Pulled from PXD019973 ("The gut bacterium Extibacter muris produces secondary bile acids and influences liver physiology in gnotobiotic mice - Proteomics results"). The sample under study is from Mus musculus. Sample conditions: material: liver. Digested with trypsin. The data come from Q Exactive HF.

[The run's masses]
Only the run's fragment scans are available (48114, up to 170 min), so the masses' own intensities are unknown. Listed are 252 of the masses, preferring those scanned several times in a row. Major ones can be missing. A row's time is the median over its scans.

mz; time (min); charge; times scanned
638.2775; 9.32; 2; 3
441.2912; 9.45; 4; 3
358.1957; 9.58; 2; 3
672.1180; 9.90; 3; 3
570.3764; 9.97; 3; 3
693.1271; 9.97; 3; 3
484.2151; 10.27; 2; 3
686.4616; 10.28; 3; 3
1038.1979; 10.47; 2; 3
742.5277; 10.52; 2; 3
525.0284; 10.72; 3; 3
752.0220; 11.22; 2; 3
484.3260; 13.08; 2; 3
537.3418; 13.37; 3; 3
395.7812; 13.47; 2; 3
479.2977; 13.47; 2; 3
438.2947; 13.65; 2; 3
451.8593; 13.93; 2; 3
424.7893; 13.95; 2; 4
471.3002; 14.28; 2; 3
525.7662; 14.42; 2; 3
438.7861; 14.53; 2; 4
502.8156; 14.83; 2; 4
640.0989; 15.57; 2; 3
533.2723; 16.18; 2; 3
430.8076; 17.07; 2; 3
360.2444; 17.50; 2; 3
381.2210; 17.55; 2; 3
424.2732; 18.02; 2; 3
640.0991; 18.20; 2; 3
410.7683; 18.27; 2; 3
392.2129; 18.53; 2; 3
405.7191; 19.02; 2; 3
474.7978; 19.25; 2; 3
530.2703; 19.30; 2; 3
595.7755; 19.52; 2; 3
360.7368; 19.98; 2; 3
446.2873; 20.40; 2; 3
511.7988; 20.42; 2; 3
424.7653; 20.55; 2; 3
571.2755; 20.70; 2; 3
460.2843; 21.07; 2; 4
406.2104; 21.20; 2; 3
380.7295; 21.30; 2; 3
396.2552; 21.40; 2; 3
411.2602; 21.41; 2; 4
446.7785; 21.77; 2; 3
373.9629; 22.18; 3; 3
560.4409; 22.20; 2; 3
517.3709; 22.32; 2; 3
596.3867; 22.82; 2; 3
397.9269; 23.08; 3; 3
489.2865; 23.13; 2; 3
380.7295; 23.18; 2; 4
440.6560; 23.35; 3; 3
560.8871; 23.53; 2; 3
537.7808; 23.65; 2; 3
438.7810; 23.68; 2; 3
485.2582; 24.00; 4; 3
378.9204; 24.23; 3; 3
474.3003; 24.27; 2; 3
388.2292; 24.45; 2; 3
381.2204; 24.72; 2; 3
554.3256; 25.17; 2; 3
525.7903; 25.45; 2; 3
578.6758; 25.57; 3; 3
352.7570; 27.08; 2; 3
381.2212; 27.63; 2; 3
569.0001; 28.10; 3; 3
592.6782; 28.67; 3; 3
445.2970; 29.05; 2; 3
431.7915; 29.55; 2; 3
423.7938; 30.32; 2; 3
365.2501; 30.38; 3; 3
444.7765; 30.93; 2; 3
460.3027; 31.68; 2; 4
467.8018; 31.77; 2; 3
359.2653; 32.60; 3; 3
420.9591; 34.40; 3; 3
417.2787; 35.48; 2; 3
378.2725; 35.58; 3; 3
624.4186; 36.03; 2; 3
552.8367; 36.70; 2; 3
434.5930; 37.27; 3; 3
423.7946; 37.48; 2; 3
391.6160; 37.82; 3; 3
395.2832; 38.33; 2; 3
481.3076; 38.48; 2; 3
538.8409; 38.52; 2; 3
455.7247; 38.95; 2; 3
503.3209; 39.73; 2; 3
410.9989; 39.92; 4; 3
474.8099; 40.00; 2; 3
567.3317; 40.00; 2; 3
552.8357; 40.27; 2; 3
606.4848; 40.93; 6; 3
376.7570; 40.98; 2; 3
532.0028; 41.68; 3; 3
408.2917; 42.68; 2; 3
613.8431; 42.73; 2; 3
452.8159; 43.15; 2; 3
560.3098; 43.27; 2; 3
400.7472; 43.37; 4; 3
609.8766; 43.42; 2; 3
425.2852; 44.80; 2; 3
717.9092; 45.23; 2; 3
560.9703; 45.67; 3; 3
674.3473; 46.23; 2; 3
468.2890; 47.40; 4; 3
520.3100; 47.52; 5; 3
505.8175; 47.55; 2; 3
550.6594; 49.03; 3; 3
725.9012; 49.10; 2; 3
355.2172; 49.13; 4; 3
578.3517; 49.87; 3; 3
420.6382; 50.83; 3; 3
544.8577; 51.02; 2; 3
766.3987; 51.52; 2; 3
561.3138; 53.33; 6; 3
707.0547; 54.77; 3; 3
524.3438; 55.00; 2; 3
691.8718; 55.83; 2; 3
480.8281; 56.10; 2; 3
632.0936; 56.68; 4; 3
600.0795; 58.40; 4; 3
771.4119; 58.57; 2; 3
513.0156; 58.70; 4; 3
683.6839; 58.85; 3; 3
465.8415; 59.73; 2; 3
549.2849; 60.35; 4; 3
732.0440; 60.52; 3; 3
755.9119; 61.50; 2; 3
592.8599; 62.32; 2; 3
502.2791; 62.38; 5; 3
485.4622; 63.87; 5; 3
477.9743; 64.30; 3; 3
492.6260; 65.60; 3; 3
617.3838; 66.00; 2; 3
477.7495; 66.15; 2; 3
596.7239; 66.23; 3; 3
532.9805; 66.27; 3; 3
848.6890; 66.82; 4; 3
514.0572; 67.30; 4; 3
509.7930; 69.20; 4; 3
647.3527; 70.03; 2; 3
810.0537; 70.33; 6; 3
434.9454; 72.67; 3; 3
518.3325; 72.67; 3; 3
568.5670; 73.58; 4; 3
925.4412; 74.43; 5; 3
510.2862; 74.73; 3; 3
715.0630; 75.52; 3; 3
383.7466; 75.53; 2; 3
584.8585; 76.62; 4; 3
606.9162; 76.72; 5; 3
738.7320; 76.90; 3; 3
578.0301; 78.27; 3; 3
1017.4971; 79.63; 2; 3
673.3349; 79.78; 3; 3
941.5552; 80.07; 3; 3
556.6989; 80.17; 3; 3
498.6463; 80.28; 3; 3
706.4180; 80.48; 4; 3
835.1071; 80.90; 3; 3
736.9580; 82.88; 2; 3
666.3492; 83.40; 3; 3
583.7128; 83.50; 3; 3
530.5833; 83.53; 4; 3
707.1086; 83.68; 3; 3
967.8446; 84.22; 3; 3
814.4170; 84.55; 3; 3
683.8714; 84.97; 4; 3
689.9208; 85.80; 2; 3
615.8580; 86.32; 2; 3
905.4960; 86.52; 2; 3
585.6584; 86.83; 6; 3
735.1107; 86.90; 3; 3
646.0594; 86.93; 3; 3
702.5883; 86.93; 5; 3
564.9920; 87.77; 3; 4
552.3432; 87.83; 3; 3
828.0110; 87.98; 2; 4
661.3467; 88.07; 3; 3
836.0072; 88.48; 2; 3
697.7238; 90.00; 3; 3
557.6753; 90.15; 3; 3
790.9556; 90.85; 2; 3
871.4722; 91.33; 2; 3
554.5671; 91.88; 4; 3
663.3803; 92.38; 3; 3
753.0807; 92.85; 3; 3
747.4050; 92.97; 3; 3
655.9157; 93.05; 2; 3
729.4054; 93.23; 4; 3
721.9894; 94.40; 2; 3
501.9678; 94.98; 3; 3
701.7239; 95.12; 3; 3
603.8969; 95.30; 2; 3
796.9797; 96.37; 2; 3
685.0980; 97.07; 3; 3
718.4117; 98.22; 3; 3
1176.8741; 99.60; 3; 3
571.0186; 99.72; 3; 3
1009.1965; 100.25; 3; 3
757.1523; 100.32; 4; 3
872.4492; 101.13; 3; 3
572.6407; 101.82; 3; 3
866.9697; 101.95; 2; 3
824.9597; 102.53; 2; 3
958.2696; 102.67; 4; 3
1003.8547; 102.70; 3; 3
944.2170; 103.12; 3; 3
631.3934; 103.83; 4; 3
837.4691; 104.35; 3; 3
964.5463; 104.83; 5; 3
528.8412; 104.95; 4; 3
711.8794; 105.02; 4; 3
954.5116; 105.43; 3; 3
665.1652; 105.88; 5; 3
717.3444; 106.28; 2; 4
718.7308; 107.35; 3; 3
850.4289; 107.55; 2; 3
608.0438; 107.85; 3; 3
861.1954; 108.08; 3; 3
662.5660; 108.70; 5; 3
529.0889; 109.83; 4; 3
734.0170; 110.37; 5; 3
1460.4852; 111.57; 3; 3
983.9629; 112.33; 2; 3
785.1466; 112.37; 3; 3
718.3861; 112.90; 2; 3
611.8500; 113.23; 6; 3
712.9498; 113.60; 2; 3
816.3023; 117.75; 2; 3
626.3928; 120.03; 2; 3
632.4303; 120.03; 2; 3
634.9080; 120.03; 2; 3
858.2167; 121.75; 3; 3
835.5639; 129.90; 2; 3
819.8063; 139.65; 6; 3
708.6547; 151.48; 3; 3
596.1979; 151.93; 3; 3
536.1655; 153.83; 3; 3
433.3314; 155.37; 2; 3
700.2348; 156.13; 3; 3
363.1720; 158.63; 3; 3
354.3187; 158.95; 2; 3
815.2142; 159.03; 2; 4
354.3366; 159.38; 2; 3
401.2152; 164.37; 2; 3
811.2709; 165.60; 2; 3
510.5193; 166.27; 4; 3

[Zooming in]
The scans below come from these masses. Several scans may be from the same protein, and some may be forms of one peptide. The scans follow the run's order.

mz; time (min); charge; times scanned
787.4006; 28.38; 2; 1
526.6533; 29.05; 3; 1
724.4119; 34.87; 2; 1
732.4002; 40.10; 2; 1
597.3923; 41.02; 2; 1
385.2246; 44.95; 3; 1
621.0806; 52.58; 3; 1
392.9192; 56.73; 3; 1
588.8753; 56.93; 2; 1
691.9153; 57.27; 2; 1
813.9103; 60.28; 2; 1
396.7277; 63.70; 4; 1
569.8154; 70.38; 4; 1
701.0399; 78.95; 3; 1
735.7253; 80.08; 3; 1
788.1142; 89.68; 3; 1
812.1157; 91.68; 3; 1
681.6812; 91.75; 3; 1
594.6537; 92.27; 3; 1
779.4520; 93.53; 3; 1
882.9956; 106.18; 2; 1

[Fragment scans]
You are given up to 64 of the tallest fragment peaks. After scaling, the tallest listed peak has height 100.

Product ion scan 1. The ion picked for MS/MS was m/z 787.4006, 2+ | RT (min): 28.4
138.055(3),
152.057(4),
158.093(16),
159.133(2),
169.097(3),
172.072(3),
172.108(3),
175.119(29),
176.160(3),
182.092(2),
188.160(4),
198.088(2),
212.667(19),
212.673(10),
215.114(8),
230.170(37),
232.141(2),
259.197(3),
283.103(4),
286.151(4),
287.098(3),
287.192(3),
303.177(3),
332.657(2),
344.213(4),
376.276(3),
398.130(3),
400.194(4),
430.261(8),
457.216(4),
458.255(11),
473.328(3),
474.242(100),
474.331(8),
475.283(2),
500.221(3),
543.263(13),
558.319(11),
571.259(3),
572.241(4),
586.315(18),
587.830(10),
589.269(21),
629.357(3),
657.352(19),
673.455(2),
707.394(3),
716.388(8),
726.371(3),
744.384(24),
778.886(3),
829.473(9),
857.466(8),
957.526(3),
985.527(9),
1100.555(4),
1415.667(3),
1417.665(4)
Assignments:
  175.119 y1 +R
  232.141 y2 +G
  303.177 y3 +A
  474.242 y5 +GN
  589.269 y6 +N(+0.98)
  287.192 b1 +(+229.16)-G
  344.213 b2 +G
  458.255 b3 +N
  586.315 b4 +Q
  657.352 b5 +A
  744.384 b6 +S
  857.466 b7 +L
  985.527 b8 +Q
  1100.555 b9 +N(+0.98)
  158.093 y1-NH3
  215.114 y2-NH3
  286.151 y3-NH3
  400.194 y4-NH3
  457.216 y5-NH3
  572.241 y6-NH3
  726.371 b6-H2O
  259.197 a1
  430.261 a3
  558.319 a4
  629.357 a5
  716.388 a6
  829.473 a7
  957.526 a8
  778.886 precursor-NH3²⁺
  172.072 internal-GN
  287.098 internal-N(+0.98)GN
  230.170 intact tag
Call: (+229.16)-GGNQASLQN(+0.98)GNAGR (high)
From: Extracellular superoxide dismutase [Cu-Zn] (Sod3, O09164)

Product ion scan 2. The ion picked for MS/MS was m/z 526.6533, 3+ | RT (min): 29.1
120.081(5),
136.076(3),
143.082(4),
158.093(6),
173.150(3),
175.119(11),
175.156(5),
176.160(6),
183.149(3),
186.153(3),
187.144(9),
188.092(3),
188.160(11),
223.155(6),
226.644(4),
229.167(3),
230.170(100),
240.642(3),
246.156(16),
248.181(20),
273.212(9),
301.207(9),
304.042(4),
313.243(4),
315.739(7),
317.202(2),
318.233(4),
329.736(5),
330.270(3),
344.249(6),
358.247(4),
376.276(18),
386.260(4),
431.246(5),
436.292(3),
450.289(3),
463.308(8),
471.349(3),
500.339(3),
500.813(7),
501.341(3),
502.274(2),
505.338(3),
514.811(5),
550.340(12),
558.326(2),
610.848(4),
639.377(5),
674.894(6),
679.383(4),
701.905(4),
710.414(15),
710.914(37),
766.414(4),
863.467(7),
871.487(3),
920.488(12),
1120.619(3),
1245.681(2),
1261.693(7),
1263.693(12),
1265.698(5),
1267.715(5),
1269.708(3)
Assignments:
  376.276 y1 +K(+229.16)
  463.308 y2 +S
  550.340 y3 +S
  679.383 y4 +E
  766.414 y5 +S
  863.467 y6 +P
  920.488 y7 +G
  639.377 y8²⁺ +K(+229.16)
  301.207 b1 +(+229.16)-A
  329.736 b2²⁺ +K(+229.16)
  358.247 b3²⁺ +G
  450.289 b5²⁺ +PS
  514.811 b6²⁺ +E
  558.326 b7²⁺ +S
  223.155 y2-H2O²⁺
  273.212 a1
  230.170 intact tag
Call: (+229.16)-AK(+229.16)GPSESSK(+229.16) (very high)
From: D-aminoacyl-tRNA deacylase 1 (Dtd1, Q9DD18)

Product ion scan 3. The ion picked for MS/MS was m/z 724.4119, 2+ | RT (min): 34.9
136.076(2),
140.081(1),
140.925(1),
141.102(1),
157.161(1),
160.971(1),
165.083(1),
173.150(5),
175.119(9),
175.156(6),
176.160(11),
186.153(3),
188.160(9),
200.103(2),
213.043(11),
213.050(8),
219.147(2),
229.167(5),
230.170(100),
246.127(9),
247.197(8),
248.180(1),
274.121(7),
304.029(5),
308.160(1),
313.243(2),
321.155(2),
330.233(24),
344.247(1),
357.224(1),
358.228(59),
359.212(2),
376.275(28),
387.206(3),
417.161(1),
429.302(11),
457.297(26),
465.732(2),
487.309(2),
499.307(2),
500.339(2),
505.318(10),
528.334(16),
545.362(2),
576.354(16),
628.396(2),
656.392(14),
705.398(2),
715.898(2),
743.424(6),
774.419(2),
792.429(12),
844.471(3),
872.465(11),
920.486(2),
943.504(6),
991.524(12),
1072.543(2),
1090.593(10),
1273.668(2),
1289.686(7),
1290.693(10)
Assignments:
  376.275 y1 +K(+229.16)
  505.318 y2 +E
  576.354 y3 +A
  705.398 y4 +E
  792.429 y5 +S
  920.486 y6 +Q
  991.524 y7 +A
  1090.593 y8 +V
  358.228 b1 +(+229.16)-Q
  457.297 b2 +V
  528.334 b3 +A
  656.392 b4 +Q
  743.424 b5 +S
  872.465 b6 +E
  943.504 b7 +A
  1072.543 b8 +E
  487.309 y2-H2O
  774.419 y5-H2O
  330.233 a1
  429.302 a2
  500.339 a3
  628.396 a4
  844.471 a6
  715.898 precursor-NH3²⁺
  200.103 internal-AQ
  417.161 internal-SEAE
  230.170 intact tag
Call: (+229.16)-QVAQSEAEK(+229.16) (very high)
From: Zinc finger CCCH domain-containing protein 15 (Zc3h15, Q3TIV5)

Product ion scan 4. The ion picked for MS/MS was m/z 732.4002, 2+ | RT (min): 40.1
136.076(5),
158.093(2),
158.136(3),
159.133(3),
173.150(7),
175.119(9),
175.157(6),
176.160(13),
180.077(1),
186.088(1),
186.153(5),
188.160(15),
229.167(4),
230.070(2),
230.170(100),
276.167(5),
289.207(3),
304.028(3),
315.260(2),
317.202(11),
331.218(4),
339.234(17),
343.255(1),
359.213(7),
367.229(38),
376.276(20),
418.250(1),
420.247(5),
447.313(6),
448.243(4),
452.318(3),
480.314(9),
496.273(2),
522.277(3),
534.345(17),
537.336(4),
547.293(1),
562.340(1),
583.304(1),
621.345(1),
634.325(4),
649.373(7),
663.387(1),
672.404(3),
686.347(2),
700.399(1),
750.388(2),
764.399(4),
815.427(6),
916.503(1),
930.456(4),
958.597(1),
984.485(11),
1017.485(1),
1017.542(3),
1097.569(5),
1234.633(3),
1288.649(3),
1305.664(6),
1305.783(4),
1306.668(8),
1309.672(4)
Assignments:
  376.276 y1 +K(+229.16)
  447.313 y2 +A
  534.345 y3 +S
  649.373 y4 +D
  764.399 y5 +D
  984.485 y7 +GY
  1097.569 y8 +I
  367.229 b1 +(+229.16)-H
  480.314 b2 +I
  537.336 b3 +G
  700.399 b4 +Y
  815.427 b5 +D
  930.456 b6 +D
  1017.485 b7 +S
  339.234 a1
  452.318 a2
  672.404 a4
  136.076 imm. Y
  230.170 intact tag
Call: (+229.16)-HIGYDDSAK(+229.16) (very high)
From: S-adenosylmethionine synthase isoform type-1 (Mat1a, Q91X83)

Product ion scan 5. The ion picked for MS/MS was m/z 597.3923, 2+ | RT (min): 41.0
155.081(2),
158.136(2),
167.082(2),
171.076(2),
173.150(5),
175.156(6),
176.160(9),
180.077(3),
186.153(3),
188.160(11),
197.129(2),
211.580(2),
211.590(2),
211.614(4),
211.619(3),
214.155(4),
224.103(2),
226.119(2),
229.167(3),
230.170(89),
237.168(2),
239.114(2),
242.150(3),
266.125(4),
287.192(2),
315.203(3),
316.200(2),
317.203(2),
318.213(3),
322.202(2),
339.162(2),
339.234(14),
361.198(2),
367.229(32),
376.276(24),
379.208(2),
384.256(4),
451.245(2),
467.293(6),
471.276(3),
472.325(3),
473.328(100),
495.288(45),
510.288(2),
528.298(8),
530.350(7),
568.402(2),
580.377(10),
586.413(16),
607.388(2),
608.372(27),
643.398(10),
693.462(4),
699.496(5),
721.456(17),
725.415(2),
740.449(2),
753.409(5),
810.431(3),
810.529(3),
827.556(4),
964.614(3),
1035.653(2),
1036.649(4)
Assignments:
  376.276 y1 +K(+229.16)
  473.328 y2 +P
  586.413 y3 +L
  287.192 b1 +(+229.16)-G
  608.372 b4 +LHA
  721.456 b5 +L
  568.402 y3-H2O
  580.377 a4
  693.462 a5
  230.170 intact tag
Call: (+229.16)-GLHALPK(+229.16) (moderate)
From: Slit homolog 3 protein (Slit3, Q9WVB4), if the peptide is right

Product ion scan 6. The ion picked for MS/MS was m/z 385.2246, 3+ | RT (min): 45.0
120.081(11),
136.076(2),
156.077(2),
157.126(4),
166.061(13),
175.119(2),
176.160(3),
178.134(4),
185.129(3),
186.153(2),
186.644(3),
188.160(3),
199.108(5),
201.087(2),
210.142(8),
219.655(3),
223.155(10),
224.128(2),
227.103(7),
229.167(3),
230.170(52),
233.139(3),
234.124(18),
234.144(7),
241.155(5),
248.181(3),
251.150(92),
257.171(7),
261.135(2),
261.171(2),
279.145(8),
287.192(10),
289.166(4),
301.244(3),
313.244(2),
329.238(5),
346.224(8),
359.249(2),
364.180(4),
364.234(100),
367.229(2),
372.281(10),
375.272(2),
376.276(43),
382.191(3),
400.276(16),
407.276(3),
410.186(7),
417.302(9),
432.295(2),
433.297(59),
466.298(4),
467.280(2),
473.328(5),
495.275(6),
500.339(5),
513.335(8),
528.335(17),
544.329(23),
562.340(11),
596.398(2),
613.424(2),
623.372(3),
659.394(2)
Assignments:
  376.276 y1 +K(+229.16)
  433.297 y2 +G
  562.340 y3 +E
  659.394 y4 +P
  251.150 b2 +LH
  364.234 b3 +L
  495.275 b4 +M
  359.249 y1-NH3
  544.329 y3-H2O
  233.139 b2-H2O
  346.224 b3-H2O
  223.155 a2
  467.280 a4
  199.108 internal-PE-CO
  227.103 internal-PE
  382.191 internal-HLM
  230.170 intact tag
Call: LHLMPEGK(+229.16) (very high)
From: Serine hydrolase BPHL (Bphl, Q8R164)

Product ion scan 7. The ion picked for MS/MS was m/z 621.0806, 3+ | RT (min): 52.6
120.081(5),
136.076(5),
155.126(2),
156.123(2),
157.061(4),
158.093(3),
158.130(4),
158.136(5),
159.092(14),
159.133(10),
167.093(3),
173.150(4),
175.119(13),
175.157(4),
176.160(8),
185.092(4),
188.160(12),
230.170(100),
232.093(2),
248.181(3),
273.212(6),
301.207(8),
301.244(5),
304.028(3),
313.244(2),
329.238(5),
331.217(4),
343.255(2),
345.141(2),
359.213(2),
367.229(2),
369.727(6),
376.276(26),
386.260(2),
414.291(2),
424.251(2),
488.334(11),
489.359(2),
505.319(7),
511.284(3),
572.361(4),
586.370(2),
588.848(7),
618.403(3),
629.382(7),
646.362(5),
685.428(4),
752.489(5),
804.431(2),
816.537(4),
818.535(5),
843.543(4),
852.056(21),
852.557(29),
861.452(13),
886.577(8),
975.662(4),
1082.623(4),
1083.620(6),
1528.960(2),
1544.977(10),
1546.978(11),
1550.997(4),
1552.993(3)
Assignments:
  376.276 y1 +K(+229.16)
  505.319 y2 +E
  618.403 y3 +I
  975.662 y4 +K(+229.16)
  488.334 y4²⁺
  301.207 b1 +(+229.16)-A
  414.291 b2 +L
  886.577 b4 +K(+229.16)D
  273.212 a1
  230.170 intact tag
Call: (+229.16)-ALK(+229.16)DK(+229.16)IEK(+229.16) (very high)
From: Endoplasmin (Hsp90b1, P08113)

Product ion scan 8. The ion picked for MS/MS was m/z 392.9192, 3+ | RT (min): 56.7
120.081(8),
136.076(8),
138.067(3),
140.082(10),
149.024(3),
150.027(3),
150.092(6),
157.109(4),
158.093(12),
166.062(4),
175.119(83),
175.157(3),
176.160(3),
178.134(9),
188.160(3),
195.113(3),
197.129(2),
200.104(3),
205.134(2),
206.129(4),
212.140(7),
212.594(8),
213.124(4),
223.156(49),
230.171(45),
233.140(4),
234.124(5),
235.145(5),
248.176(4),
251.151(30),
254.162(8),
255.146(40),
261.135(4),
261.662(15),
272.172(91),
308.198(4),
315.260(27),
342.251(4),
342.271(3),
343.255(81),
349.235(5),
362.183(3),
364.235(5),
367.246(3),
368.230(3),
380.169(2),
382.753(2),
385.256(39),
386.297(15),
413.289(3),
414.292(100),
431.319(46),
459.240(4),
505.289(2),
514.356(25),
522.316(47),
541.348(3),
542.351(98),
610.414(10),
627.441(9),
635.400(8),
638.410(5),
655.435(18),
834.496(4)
Assignments:
  175.119 y1 +R
  272.172 y2 +P
  385.256 y3 +I
  522.316 y4 +H
  261.662 y4²⁺
  635.400 y5 +I
  834.496 y7 +AQ
  343.255 b1 +(+229.16)-L
  414.292 b2 +A
  542.351 b3 +Q
  655.435 b4 +I
  157.109 y1-H2O
  158.093 y1-NH3
  254.162 y2-H2O
  255.146 y2-NH3
  367.246 y3-H2O
  368.230 y3-NH3
  505.289 y4-NH3
  638.410 b4-NH3
  315.260 a1
  386.297 a2
  514.356 a3
  627.441 a4
  200.104 internal-AQ
  223.156 internal-IH-CO
  251.151 internal-IH
  364.235 internal-IHI
  230.171 intact tag
Call: (+229.16)-LAQIHIPR (very high)
From: Alpha-1-antitrypsin 1-5 (Serpina1e, Q00898)

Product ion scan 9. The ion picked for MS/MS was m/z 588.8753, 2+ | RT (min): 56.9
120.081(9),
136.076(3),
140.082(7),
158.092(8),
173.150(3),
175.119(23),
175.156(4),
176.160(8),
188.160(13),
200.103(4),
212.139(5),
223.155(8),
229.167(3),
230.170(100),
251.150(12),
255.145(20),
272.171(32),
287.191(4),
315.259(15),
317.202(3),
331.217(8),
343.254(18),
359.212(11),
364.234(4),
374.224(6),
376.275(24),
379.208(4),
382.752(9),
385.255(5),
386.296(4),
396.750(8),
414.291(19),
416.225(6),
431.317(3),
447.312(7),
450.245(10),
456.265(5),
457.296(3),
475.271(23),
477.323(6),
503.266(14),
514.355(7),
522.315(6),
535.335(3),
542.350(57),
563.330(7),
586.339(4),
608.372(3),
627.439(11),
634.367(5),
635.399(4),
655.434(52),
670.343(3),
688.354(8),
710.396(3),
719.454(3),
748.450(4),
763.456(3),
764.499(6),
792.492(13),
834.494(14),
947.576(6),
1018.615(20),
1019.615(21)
Same neutral mass as scan 8, in a different charge state and at about the same time. The peaks in common include scan 8's b3, b4, y1, y2, y3, y4, y5 and y7.
Assignments:
  175.119 y1 +R
  272.171 y2 +P
  385.255 y3 +I
  522.315 y4 +H
  635.399 y5 +I
  763.456 y6 +Q
  834.494 y7 +A
  343.254 b1 +(+229.16)-L
  414.291 b2 +A
  542.350 b3 +Q
  655.434 b4 +I
  792.492 b5 +H
  396.750 b5²⁺
  158.092 y1-NH3
  255.145 y2-NH3
  315.259 a1
  386.296 a2
  514.355 a3
  627.439 a4
  764.499 a5
  200.103 internal-AQ
  223.155 internal-IH-CO
  251.150 internal-IH
  364.234 internal-IHI
  379.208 internal-QIH
  450.245 internal-AQIH
  230.170 intact tag
Call: (+229.16)-LAQIHIPR (very high)
From: Alpha-1-antitrypsin 1-5 (Serpina1e, Q00898)

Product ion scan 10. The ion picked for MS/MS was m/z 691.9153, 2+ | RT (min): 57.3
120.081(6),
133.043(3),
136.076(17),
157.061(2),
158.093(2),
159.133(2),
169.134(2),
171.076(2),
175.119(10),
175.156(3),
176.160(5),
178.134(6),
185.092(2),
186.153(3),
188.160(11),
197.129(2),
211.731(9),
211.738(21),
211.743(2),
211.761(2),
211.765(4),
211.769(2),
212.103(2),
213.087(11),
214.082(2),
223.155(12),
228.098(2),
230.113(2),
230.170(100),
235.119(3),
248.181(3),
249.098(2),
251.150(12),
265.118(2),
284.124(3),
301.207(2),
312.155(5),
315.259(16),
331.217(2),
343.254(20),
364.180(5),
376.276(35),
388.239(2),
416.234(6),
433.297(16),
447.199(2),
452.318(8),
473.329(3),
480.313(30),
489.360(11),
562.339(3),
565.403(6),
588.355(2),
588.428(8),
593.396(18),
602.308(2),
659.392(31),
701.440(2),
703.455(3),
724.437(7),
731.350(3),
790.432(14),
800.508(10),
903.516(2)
Compared with scan 6, the neutral mass is about 229.16 Da heavier. The peaks in common include that scan's y1, y2, y3 and y4. Moved by the same mass: scan 6's b2 to 480.313, b3 to 593.396, b4 to 724.437.
Assignments:
  376.276 y1 +K(+229.16)
  433.297 y2 +G
  562.339 y3 +E
  659.392 y4 +P
  790.432 y5 +M
  903.516 y6 +L
  343.254 b1 +(+229.16)-L
  480.313 b2 +H
  593.396 b3 +L
  724.437 b4 +M
  315.259 a1
  452.318 a2
  565.403 a3
  284.124 internal-PEG
  230.170 intact tag
Call: (+229.16)-LHLMPEGK(+229.16) (very high)
From: Serine hydrolase BPHL (Bphl, Q8R164)

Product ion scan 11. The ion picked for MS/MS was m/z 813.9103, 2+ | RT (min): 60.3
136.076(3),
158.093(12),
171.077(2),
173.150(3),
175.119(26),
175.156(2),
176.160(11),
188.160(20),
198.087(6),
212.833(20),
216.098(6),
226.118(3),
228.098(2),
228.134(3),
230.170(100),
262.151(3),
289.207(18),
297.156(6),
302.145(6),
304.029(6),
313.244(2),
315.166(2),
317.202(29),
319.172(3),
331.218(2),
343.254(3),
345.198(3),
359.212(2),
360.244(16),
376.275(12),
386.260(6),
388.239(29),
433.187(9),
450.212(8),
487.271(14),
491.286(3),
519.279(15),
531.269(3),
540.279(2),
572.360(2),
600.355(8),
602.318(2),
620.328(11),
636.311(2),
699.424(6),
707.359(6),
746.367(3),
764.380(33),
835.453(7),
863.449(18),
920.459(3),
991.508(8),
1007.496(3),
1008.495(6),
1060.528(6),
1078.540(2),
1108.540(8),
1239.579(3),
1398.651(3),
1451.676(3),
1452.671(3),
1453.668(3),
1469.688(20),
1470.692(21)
Assignments:
  175.119 y1 +R
  262.151 y2 +S
  319.172 y3 +G
  450.212 y4 +M
  636.311 y6 +SV
  920.459 y9 +GVQ
  1007.496 y10 +S
  1108.540 y11 +T
  1239.579 y12 +M
  317.202 b1 +(+229.16)-S
  388.239 b2 +A
  519.279 b3 +M
  620.328 b4 +T
  707.359 b5 +S
  764.380 b6 +G
  863.449 b7 +V
  991.508 b8 +Q
  1078.540 b9 +S
  158.093 y1-NH3
  302.145 y3-NH3
  433.187 y4-NH3
  531.269 y5-H2O
  602.318 b4-H2O
  746.367 b6-H2O
  1060.528 b9-H2O
  289.207 a1
  360.244 a2
  491.286 a3
  835.453 a7
  198.087 internal-QS-H2O
  216.098 internal-QS
  228.134 internal-VQ
  297.156 internal-VQS-H2O
  315.166 internal-VQS
  230.170 intact tag
Call: (+229.16)-SAMTSGVQSVMGSR (very high)
From: Perilipin-3 (Plin3, Q9DBG5)

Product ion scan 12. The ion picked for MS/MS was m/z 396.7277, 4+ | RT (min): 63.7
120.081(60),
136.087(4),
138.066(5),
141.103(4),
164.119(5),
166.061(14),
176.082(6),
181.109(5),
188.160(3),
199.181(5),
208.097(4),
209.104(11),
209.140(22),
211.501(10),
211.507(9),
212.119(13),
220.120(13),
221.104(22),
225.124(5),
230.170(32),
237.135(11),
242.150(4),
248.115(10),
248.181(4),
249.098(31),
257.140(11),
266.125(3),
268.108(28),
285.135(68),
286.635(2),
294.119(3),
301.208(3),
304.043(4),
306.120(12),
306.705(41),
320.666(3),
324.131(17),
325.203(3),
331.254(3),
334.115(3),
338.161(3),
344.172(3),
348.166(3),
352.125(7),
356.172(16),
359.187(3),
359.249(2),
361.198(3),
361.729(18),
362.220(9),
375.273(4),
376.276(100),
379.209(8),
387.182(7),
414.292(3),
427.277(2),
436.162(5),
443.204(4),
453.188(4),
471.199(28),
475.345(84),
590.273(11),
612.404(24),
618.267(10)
Assignments:
  376.276 y1 +K(+229.16)
  475.345 y2 +V
  612.404 y3 +H
  306.705 y3²⁺
  427.277 y5²⁺ +LQ
  285.135 b2 +FH
  356.172 b3 +A
  471.199 b4 +D
  618.267 b5 +F
  359.249 y1-NH3
  362.220 y4-NH3²⁺
  338.161 b3-H2O
  453.188 b4-H2O
  257.140 a2
  443.204 a4
  590.273 a5
  181.109 internal-HA-CO
  209.104 internal-HA
  209.140 internal-HV-CO
  237.135 internal-HV
  242.150 internal-LQ
  266.125 internal-QH
  324.131 internal-HAD
  379.209 internal-LQH
  120.081 imm. F
  230.170 intact tag
Call: FHADFLLQHVK(+229.16) (very high)
From: Serine hydrolase BPHL (Bphl, Q8R164)

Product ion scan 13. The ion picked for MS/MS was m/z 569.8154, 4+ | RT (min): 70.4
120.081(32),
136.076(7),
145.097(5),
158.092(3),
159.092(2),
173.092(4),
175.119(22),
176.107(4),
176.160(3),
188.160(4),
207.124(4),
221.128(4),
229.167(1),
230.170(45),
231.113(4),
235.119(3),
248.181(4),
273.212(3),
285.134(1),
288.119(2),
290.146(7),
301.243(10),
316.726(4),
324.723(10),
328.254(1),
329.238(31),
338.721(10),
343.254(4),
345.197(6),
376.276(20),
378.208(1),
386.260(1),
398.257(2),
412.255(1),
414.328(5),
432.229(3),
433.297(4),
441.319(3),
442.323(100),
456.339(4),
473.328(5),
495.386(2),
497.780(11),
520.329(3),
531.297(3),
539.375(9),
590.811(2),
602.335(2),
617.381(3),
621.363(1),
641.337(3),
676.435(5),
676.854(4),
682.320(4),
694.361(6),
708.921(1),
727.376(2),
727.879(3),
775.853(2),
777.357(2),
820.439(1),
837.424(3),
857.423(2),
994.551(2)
Assignments:
  175.119 y1 +R
  290.146 y2 +D
  994.551 y6
  497.780 y6²⁺
  590.811 y8²⁺ +AD
  641.337 y9²⁺ +T
  676.854 y10²⁺ +A
  727.376 y11²⁺ +T
  329.238 b1 +(+229.16)-V
  442.323 b2 +I
  539.375 b3 +P
  676.435 b4 +H
  338.721 b4²⁺
  412.255 b5²⁺ +F
  158.092 y1-NH3
  301.243 a1
  414.328 a2
  145.097 internal-TA-CO
  173.092 internal-TA
  207.124 internal-PH-CO
  235.119 internal-PH
  285.134 internal-HF
  288.119 internal-TAD
  602.335 internal-K(+229.16)ED
  120.081 imm. F
  230.170 intact tag
  727.879 y11²⁺ isotope
Call: (+229.16)-VIPHFTATADAFK(+229.16)EDR (very high)
From: Protein disulfide-isomerase A5 (Pdia5, Q921X9)

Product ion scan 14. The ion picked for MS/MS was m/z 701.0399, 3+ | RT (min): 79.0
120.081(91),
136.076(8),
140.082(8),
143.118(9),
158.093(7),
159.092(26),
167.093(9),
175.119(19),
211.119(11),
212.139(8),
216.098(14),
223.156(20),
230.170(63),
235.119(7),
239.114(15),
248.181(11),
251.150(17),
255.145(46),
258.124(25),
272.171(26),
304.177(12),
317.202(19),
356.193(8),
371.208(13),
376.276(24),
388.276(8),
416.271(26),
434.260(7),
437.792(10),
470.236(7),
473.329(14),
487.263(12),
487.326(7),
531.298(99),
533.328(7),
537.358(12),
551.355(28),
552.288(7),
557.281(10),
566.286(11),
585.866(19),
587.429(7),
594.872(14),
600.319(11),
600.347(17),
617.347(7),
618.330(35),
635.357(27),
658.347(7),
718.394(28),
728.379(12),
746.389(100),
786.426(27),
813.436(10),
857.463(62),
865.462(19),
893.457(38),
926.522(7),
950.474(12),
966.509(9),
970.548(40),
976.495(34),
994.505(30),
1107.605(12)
Assignments:
  175.119 y1 +R
  272.171 y2 +P
  487.263 y4 +NT
  600.347 y5 +I
  786.426 y6 +W
  857.463 y7 +A
  970.548 y8 +L
  1107.605 y9 +H
  317.202 b1 +(+229.16)-S
  416.271 b2 +V
  531.298 b3 +D
  618.330 b4 +S
  746.389 b5 +Q
  893.457 b6 +F
  994.505 b7 +T
  566.286 b8²⁺ +H
  658.347 b10²⁺ +LA
  158.093 y1-NH3
  255.145 y2-NH3
  356.193 y3-NH3
  470.236 y4-NH3
  600.319 b4-H2O
  728.379 b5-H2O
  976.495 b7-H2O
  557.281 b8-H2O²⁺
  388.276 a2
  718.394 a5
  865.462 a6
  966.509 a7
  211.119 internal-TH-CO
  216.098 internal-SQ
  223.156 internal-HL-CO
  239.114 internal-TH
  251.150 internal-HL
  258.124 internal-AW
  371.208 internal-LAW
  120.081 imm. F
  159.092 imm. W
  230.170 intact tag
Call: (+229.16)-SVDSQFTHLAWINTPR (very high)
From: Peroxiredoxin-4 (Prdx4, O08807) (or a close relative)

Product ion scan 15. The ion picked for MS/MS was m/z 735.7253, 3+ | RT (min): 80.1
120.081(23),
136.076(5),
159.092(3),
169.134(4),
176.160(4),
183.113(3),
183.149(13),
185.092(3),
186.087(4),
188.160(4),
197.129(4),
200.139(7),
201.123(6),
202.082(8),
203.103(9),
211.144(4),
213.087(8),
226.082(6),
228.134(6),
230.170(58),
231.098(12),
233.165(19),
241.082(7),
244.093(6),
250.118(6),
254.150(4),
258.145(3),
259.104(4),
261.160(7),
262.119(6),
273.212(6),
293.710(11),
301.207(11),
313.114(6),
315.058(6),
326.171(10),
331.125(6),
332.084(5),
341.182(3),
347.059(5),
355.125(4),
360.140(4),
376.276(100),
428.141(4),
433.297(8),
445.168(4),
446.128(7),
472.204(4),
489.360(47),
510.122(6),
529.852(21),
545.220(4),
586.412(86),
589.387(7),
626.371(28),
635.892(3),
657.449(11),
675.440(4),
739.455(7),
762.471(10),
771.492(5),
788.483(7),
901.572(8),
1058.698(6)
Assignments:
  376.276 y1 +K(+229.16)
  489.360 y2 +L
  586.412 y3 +P
  293.710 y3²⁺
  657.449 y4 +A
  771.492 y5 +N
  261.160 b2 +IF
  233.165 a2
  183.113 internal-LS-H2O
  183.149 internal-PL-CO
  186.087 internal-NA
  201.123 internal-LS
  202.082 internal-NS
  203.103 internal-TE-CO
  211.144 internal-PL
  213.087 internal-TE-H2O
  226.082 internal-EN-H2O
  231.098 internal-TE
  244.093 internal-EN
  258.145 internal-LSG
  259.104 internal-NSG
  262.119 internal-FN
  331.125 internal-SGAD
  360.140 internal-TEE
  120.081 imm. F
  230.170 intact tag
Call: IFNSGADLSGITEENAPLK(+229.16) (high)
From: Alpha-1-antitrypsin 1-5 (Serpina1e, Q00898)

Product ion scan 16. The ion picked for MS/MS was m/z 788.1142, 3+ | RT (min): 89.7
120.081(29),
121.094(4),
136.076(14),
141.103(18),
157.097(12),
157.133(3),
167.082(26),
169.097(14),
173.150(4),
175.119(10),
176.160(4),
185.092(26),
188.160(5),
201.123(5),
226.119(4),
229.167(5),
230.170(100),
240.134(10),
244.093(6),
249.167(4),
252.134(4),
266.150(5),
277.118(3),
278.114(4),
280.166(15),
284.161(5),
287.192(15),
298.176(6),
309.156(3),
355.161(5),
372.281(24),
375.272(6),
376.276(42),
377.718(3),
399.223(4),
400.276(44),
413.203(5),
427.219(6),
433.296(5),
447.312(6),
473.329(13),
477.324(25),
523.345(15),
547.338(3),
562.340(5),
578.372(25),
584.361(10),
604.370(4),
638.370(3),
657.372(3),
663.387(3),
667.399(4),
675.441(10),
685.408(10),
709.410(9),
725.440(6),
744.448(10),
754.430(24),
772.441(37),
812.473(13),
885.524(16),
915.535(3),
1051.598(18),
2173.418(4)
Assignments:
  376.276 y1 +K(+229.16)
  477.324 y2 +T
  578.372 y3 +T
  725.440 y4 +F
  812.473 y5 +S
  1051.598 y8 +PAA
  287.192 b1 +(+229.16)-G
  400.276 b2 +I
  584.361 b4 +PS
  685.408 b5 +T
  772.441 b6 +S
  885.524 b7 +I
  667.399 b5-H2O
  754.430 b6-H2O
  372.281 a2
  744.448 a6
  141.103 internal-PA-CO
  157.097 internal-PS-CO
  167.082 internal-PS-H2O
  169.097 internal-PA
  185.092 internal-PS
  201.123 internal-SI
  240.134 internal-PAA
  280.166 internal-IPS-H2O
  298.176 internal-IPS
  399.223 internal-IPST
  427.219 internal-PSLE
  120.081 imm. F
  230.170 intact tag
Call: (+229.16)-GIPSTSIPSLEPAASFTTK(+229.16) (very high)
From: Phosphatase and actin regulator 4 (Phactr4, Q501J7)

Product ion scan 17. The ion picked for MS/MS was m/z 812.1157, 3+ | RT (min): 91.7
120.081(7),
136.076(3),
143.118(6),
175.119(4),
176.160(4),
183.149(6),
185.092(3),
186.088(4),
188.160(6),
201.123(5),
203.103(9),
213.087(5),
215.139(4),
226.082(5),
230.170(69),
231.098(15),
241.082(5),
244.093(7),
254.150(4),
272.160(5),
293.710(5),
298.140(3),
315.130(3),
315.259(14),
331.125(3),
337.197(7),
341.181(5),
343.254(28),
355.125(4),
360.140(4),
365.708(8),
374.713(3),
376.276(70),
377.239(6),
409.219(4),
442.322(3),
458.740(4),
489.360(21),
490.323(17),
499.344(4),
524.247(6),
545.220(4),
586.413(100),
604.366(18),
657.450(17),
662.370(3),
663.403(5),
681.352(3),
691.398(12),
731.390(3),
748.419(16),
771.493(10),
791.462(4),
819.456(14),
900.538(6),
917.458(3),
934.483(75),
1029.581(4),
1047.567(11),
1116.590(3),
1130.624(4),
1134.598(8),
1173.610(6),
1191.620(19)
Against scan 15, the neutral mass is about 229.17 Da heavier. Shared peaks include scan 15's y1, y2, y3, y3²⁺, y4 and y5. Shifted by that mass: scan 15's b2 to 490.323.
Assignments:
  376.276 y1 +K(+229.16)
  489.360 y2 +L
  586.413 y3 +P
  293.710 y3²⁺
  657.450 y4 +A
  771.493 y5 +N
  900.538 y6 +E
  1029.581 y7 +E
  1130.624 y8 +T
  343.254 b1 +(+229.16)-I
  490.323 b2 +F
  604.366 b3 +N
  691.398 b4 +S
  748.419 b5 +G
  819.456 b6 +A
  934.483 b7 +D
  1047.567 b8 +L
  1134.598 b9 +S
  1191.620 b10 +G
  731.390 b5-NH3
  917.458 b7-NH3
  1116.590 b9-H2O
  1173.610 b10-H2O
  315.259 a1
  663.403 a4
  791.462 a6
  186.088 internal-NA
  201.123 internal-LS
  203.103 internal-TE-CO
  213.087 internal-TE-H2O
  215.139 internal-IT
  226.082 internal-EN-H2O
  231.098 internal-TE
  244.093 internal-EN
  254.150 internal-GIT-H2O
  272.160 internal-GIT
  315.130 internal-ENA
  331.125 internal-SGAD
  360.140 internal-TEE
  120.081 imm. F
  230.170 intact tag
Call: (+229.16)-IFNSGADLSGITEENAPLK(+229.16) (very high)
From: Alpha-1-antitrypsin 1-5 (Serpina1e, Q00898)

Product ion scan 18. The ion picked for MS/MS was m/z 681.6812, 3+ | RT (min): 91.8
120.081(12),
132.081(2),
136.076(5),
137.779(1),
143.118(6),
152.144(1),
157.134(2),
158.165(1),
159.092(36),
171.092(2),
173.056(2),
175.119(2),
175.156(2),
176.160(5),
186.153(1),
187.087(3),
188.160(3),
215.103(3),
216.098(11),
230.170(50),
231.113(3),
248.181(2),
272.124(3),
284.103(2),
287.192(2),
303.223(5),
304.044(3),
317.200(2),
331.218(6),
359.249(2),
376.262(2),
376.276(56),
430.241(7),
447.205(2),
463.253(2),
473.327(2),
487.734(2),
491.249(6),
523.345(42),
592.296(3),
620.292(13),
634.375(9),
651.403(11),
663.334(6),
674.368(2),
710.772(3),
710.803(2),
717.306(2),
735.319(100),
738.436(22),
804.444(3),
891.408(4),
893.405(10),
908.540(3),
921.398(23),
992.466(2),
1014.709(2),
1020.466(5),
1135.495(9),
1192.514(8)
Assignments:
  376.276 y1 +K(+229.16)
  523.345 y2 +F
  651.403 y3 +Q
  738.436 y4 +S
  908.540 y6 +GI
  331.218 b1 +(+229.16)-T
  491.249 b2 +C(+57.02)
  620.292 b3 +E
  735.319 b4 +D
  921.398 b5 +W
  1020.466 b6 +V
  1135.495 b7 +D
  1192.514 b8 +G
  359.249 y1-NH3
  634.375 y3-NH3
  717.306 b4-H2O
  303.223 a1
  463.253 a2
  592.296 a3
  893.405 a5
  992.466 a6
  173.056 internal-DG
  215.103 internal-VD
  216.098 internal-SQ
  272.124 internal-VDG
  120.081 imm. F
  159.092 imm. W
  230.170 intact tag
Call: (+229.16)-TC(+57.02)EDWVDGISQFK(+229.16) (very high)
From: Serine hydrolase BPHL (Bphl, Q8R164)

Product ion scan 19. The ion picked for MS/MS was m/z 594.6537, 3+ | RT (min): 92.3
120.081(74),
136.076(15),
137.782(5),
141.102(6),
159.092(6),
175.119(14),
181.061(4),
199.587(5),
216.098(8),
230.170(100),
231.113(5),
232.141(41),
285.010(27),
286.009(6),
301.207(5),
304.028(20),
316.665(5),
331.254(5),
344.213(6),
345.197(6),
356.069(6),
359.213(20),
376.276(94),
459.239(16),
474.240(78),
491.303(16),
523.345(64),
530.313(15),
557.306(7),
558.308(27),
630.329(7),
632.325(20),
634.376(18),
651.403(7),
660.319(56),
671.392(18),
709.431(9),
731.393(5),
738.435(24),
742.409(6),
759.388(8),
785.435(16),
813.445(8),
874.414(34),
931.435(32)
Compared with scan 18, this peptide measures about 261.08 Da lighter. Recurring here: that scan's y1, y2, y3 and y4. Moved by the same mass: scan 18's b3 to 359.213 (b1 here), b4 to 474.240 (b2 here), b5 to 660.319 (b3 here), b6 to 759.388 (b4 here), b7 to 874.414 (b5 here).
Assignments:
  376.276 y1 +K(+229.16)
  523.345 y2 +F
  651.403 y3 +Q
  738.435 y4 +S
  359.213 b1 +(+229.16)-E
  474.240 b2 +D
  660.319 b3 +W
  759.388 b4 +V
  874.414 b5 +D
  931.435 b6 +G
  634.376 y3-NH3
  632.325 a3
  731.393 a4
  216.098 internal-SQ
  120.081 imm. F
  159.092 imm. W
  230.170 intact tag
Call: (+229.16)-EDWVDGISQFK(+229.16) (very high)
From: Serine hydrolase BPHL (Bphl, Q8R164)

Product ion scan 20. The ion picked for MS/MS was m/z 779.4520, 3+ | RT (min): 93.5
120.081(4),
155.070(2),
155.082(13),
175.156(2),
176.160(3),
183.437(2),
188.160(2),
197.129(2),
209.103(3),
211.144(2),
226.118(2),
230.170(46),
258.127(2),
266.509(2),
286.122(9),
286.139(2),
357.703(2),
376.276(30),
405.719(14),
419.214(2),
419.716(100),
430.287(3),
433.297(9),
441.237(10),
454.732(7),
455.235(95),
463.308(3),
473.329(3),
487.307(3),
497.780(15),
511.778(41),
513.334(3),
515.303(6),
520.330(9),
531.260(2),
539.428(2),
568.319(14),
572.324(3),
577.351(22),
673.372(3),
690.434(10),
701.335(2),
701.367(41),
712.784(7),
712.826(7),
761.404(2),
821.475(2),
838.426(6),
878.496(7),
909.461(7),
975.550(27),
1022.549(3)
Assignments:
  376.276 y1 +K(+229.16)
  433.297 y2 +G
  520.330 y3 +S
  577.351 y4 +G
  690.434 y5 +L
  821.475 y6 +M
  878.496 y7 +G
  975.550 y8 +P
  515.303 b3 +(+229.16)-VGE
  572.324 b4 +G
  701.367 b5 +E
  838.426 b6 +H
  419.716 b6²⁺
  909.461 b7 +A
  455.235 b7²⁺
  1022.549 b8 +I
  511.778 b8²⁺
  568.319 b9²⁺ +L
  487.307 a3
  673.372 a5
  155.082 internal-PG
  209.103 internal-HA
  211.144 internal-LP
  286.122 internal-PGM
  230.170 intact tag
Call: (+229.16)-VGEGEHAILLLPGMLGSGK(+229.16) (very high)
From: Serine hydrolase BPHL (Bphl, Q8R164)

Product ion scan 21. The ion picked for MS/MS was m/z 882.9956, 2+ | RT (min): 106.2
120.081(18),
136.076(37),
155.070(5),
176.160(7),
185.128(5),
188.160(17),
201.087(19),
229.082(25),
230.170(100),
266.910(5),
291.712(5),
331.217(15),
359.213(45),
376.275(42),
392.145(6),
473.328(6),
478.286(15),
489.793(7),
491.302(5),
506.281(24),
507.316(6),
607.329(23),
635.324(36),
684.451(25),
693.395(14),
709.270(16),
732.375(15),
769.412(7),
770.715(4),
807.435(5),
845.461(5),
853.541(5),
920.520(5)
Assignments:
  376.275 y1 +K(+229.16)
  507.316 y2 +M
  693.395 y3 +W
  807.435 y4 +N
  920.520 y5 +L
  359.213 b1 +(+229.16)-E
  506.281 b2 +F
  635.324 b3 +E
  732.375 b4 +P
  845.461 b5 +L
  331.217 a1
  478.286 a2
  607.329 a3
  120.081 imm. F
  230.170 intact tag
Call: (+229.16)-EFEPLLNWMK(+229.16) (very high)
From: Endoplasmin (Hsp90b1, P08113)

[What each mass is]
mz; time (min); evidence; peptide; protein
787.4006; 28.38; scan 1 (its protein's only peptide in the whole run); (+229.16)-GGNQASLQN(+0.98)GNAGR; Sod3 (rests on one peptide)
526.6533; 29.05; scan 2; (+229.16)-AK(+229.16)GPSESSK(+229.16); Dtd1
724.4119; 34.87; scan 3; (+229.16)-QVAQSEAEK(+229.16); Zc3h15
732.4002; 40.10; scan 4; (+229.16)-HIGYDDSAK(+229.16); Mat1a
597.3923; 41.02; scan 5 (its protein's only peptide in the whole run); (+229.16)-GLHALPK(+229.16) (uncertain); Slit3, if the peptide is right (rests on one peptide)
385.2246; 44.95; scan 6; LHLMPEGK(+229.16); Bphl
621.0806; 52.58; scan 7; (+229.16)-ALK(+229.16)DK(+229.16)IEK(+229.16); Hsp90b1
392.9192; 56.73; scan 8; (+229.16)-LAQIHIPR; Serpina1e
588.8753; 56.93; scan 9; (+229.16)-LAQIHIPR; Serpina1e
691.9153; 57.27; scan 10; (+229.16)-LHLMPEGK(+229.16); Bphl
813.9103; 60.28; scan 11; (+229.16)-SAMTSGVQSVMGSR; Plin3
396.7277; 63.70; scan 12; FHADFLLQHVK(+229.16); Bphl
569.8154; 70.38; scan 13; (+229.16)-VIPHFTATADAFK(+229.16)EDR; Pdia5
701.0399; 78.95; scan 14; (+229.16)-SVDSQFTHLAWINTPR; Prdx4 (or a close relative)
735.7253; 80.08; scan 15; IFNSGADLSGITEENAPLK(+229.16); Serpina1e
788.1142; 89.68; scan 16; (+229.16)-GIPSTSIPSLEPAASFTTK(+229.16); Phactr4
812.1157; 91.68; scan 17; (+229.16)-IFNSGADLSGITEENAPLK(+229.16); Serpina1e
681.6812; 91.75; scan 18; (+229.16)-TC(+57.02)EDWVDGISQFK(+229.16); Bphl
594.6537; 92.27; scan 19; (+229.16)-EDWVDGISQFK(+229.16); Bphl
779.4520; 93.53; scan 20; (+229.16)-VGEGEHAILLLPGMLGSGK(+229.16); Bphl
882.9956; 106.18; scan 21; (+229.16)-EFEPLLNWMK(+229.16); Hsp90b1

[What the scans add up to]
- Scans 6, 10, 12, 18, 19 and 20: 5 peptides of Serine hydrolase BPHL (Bphl, Q8R164). These scans cover residues 56-74, 205-217, 250-260 and 264-271 of its 291 residues.
- Scans 7 and 21: 2 peptides of Endoplasmin (Hsp90b1, P08113). These scans cover residues 614-623 and 626-633 of its 802 residues.
- Scans 8, 9, 15 and 17: 2 peptides of Alpha-1-antitrypsin 1-5 (Serpina1e, Q00898). These scans cover residues 301-308 and 329-347 of its 413 residues.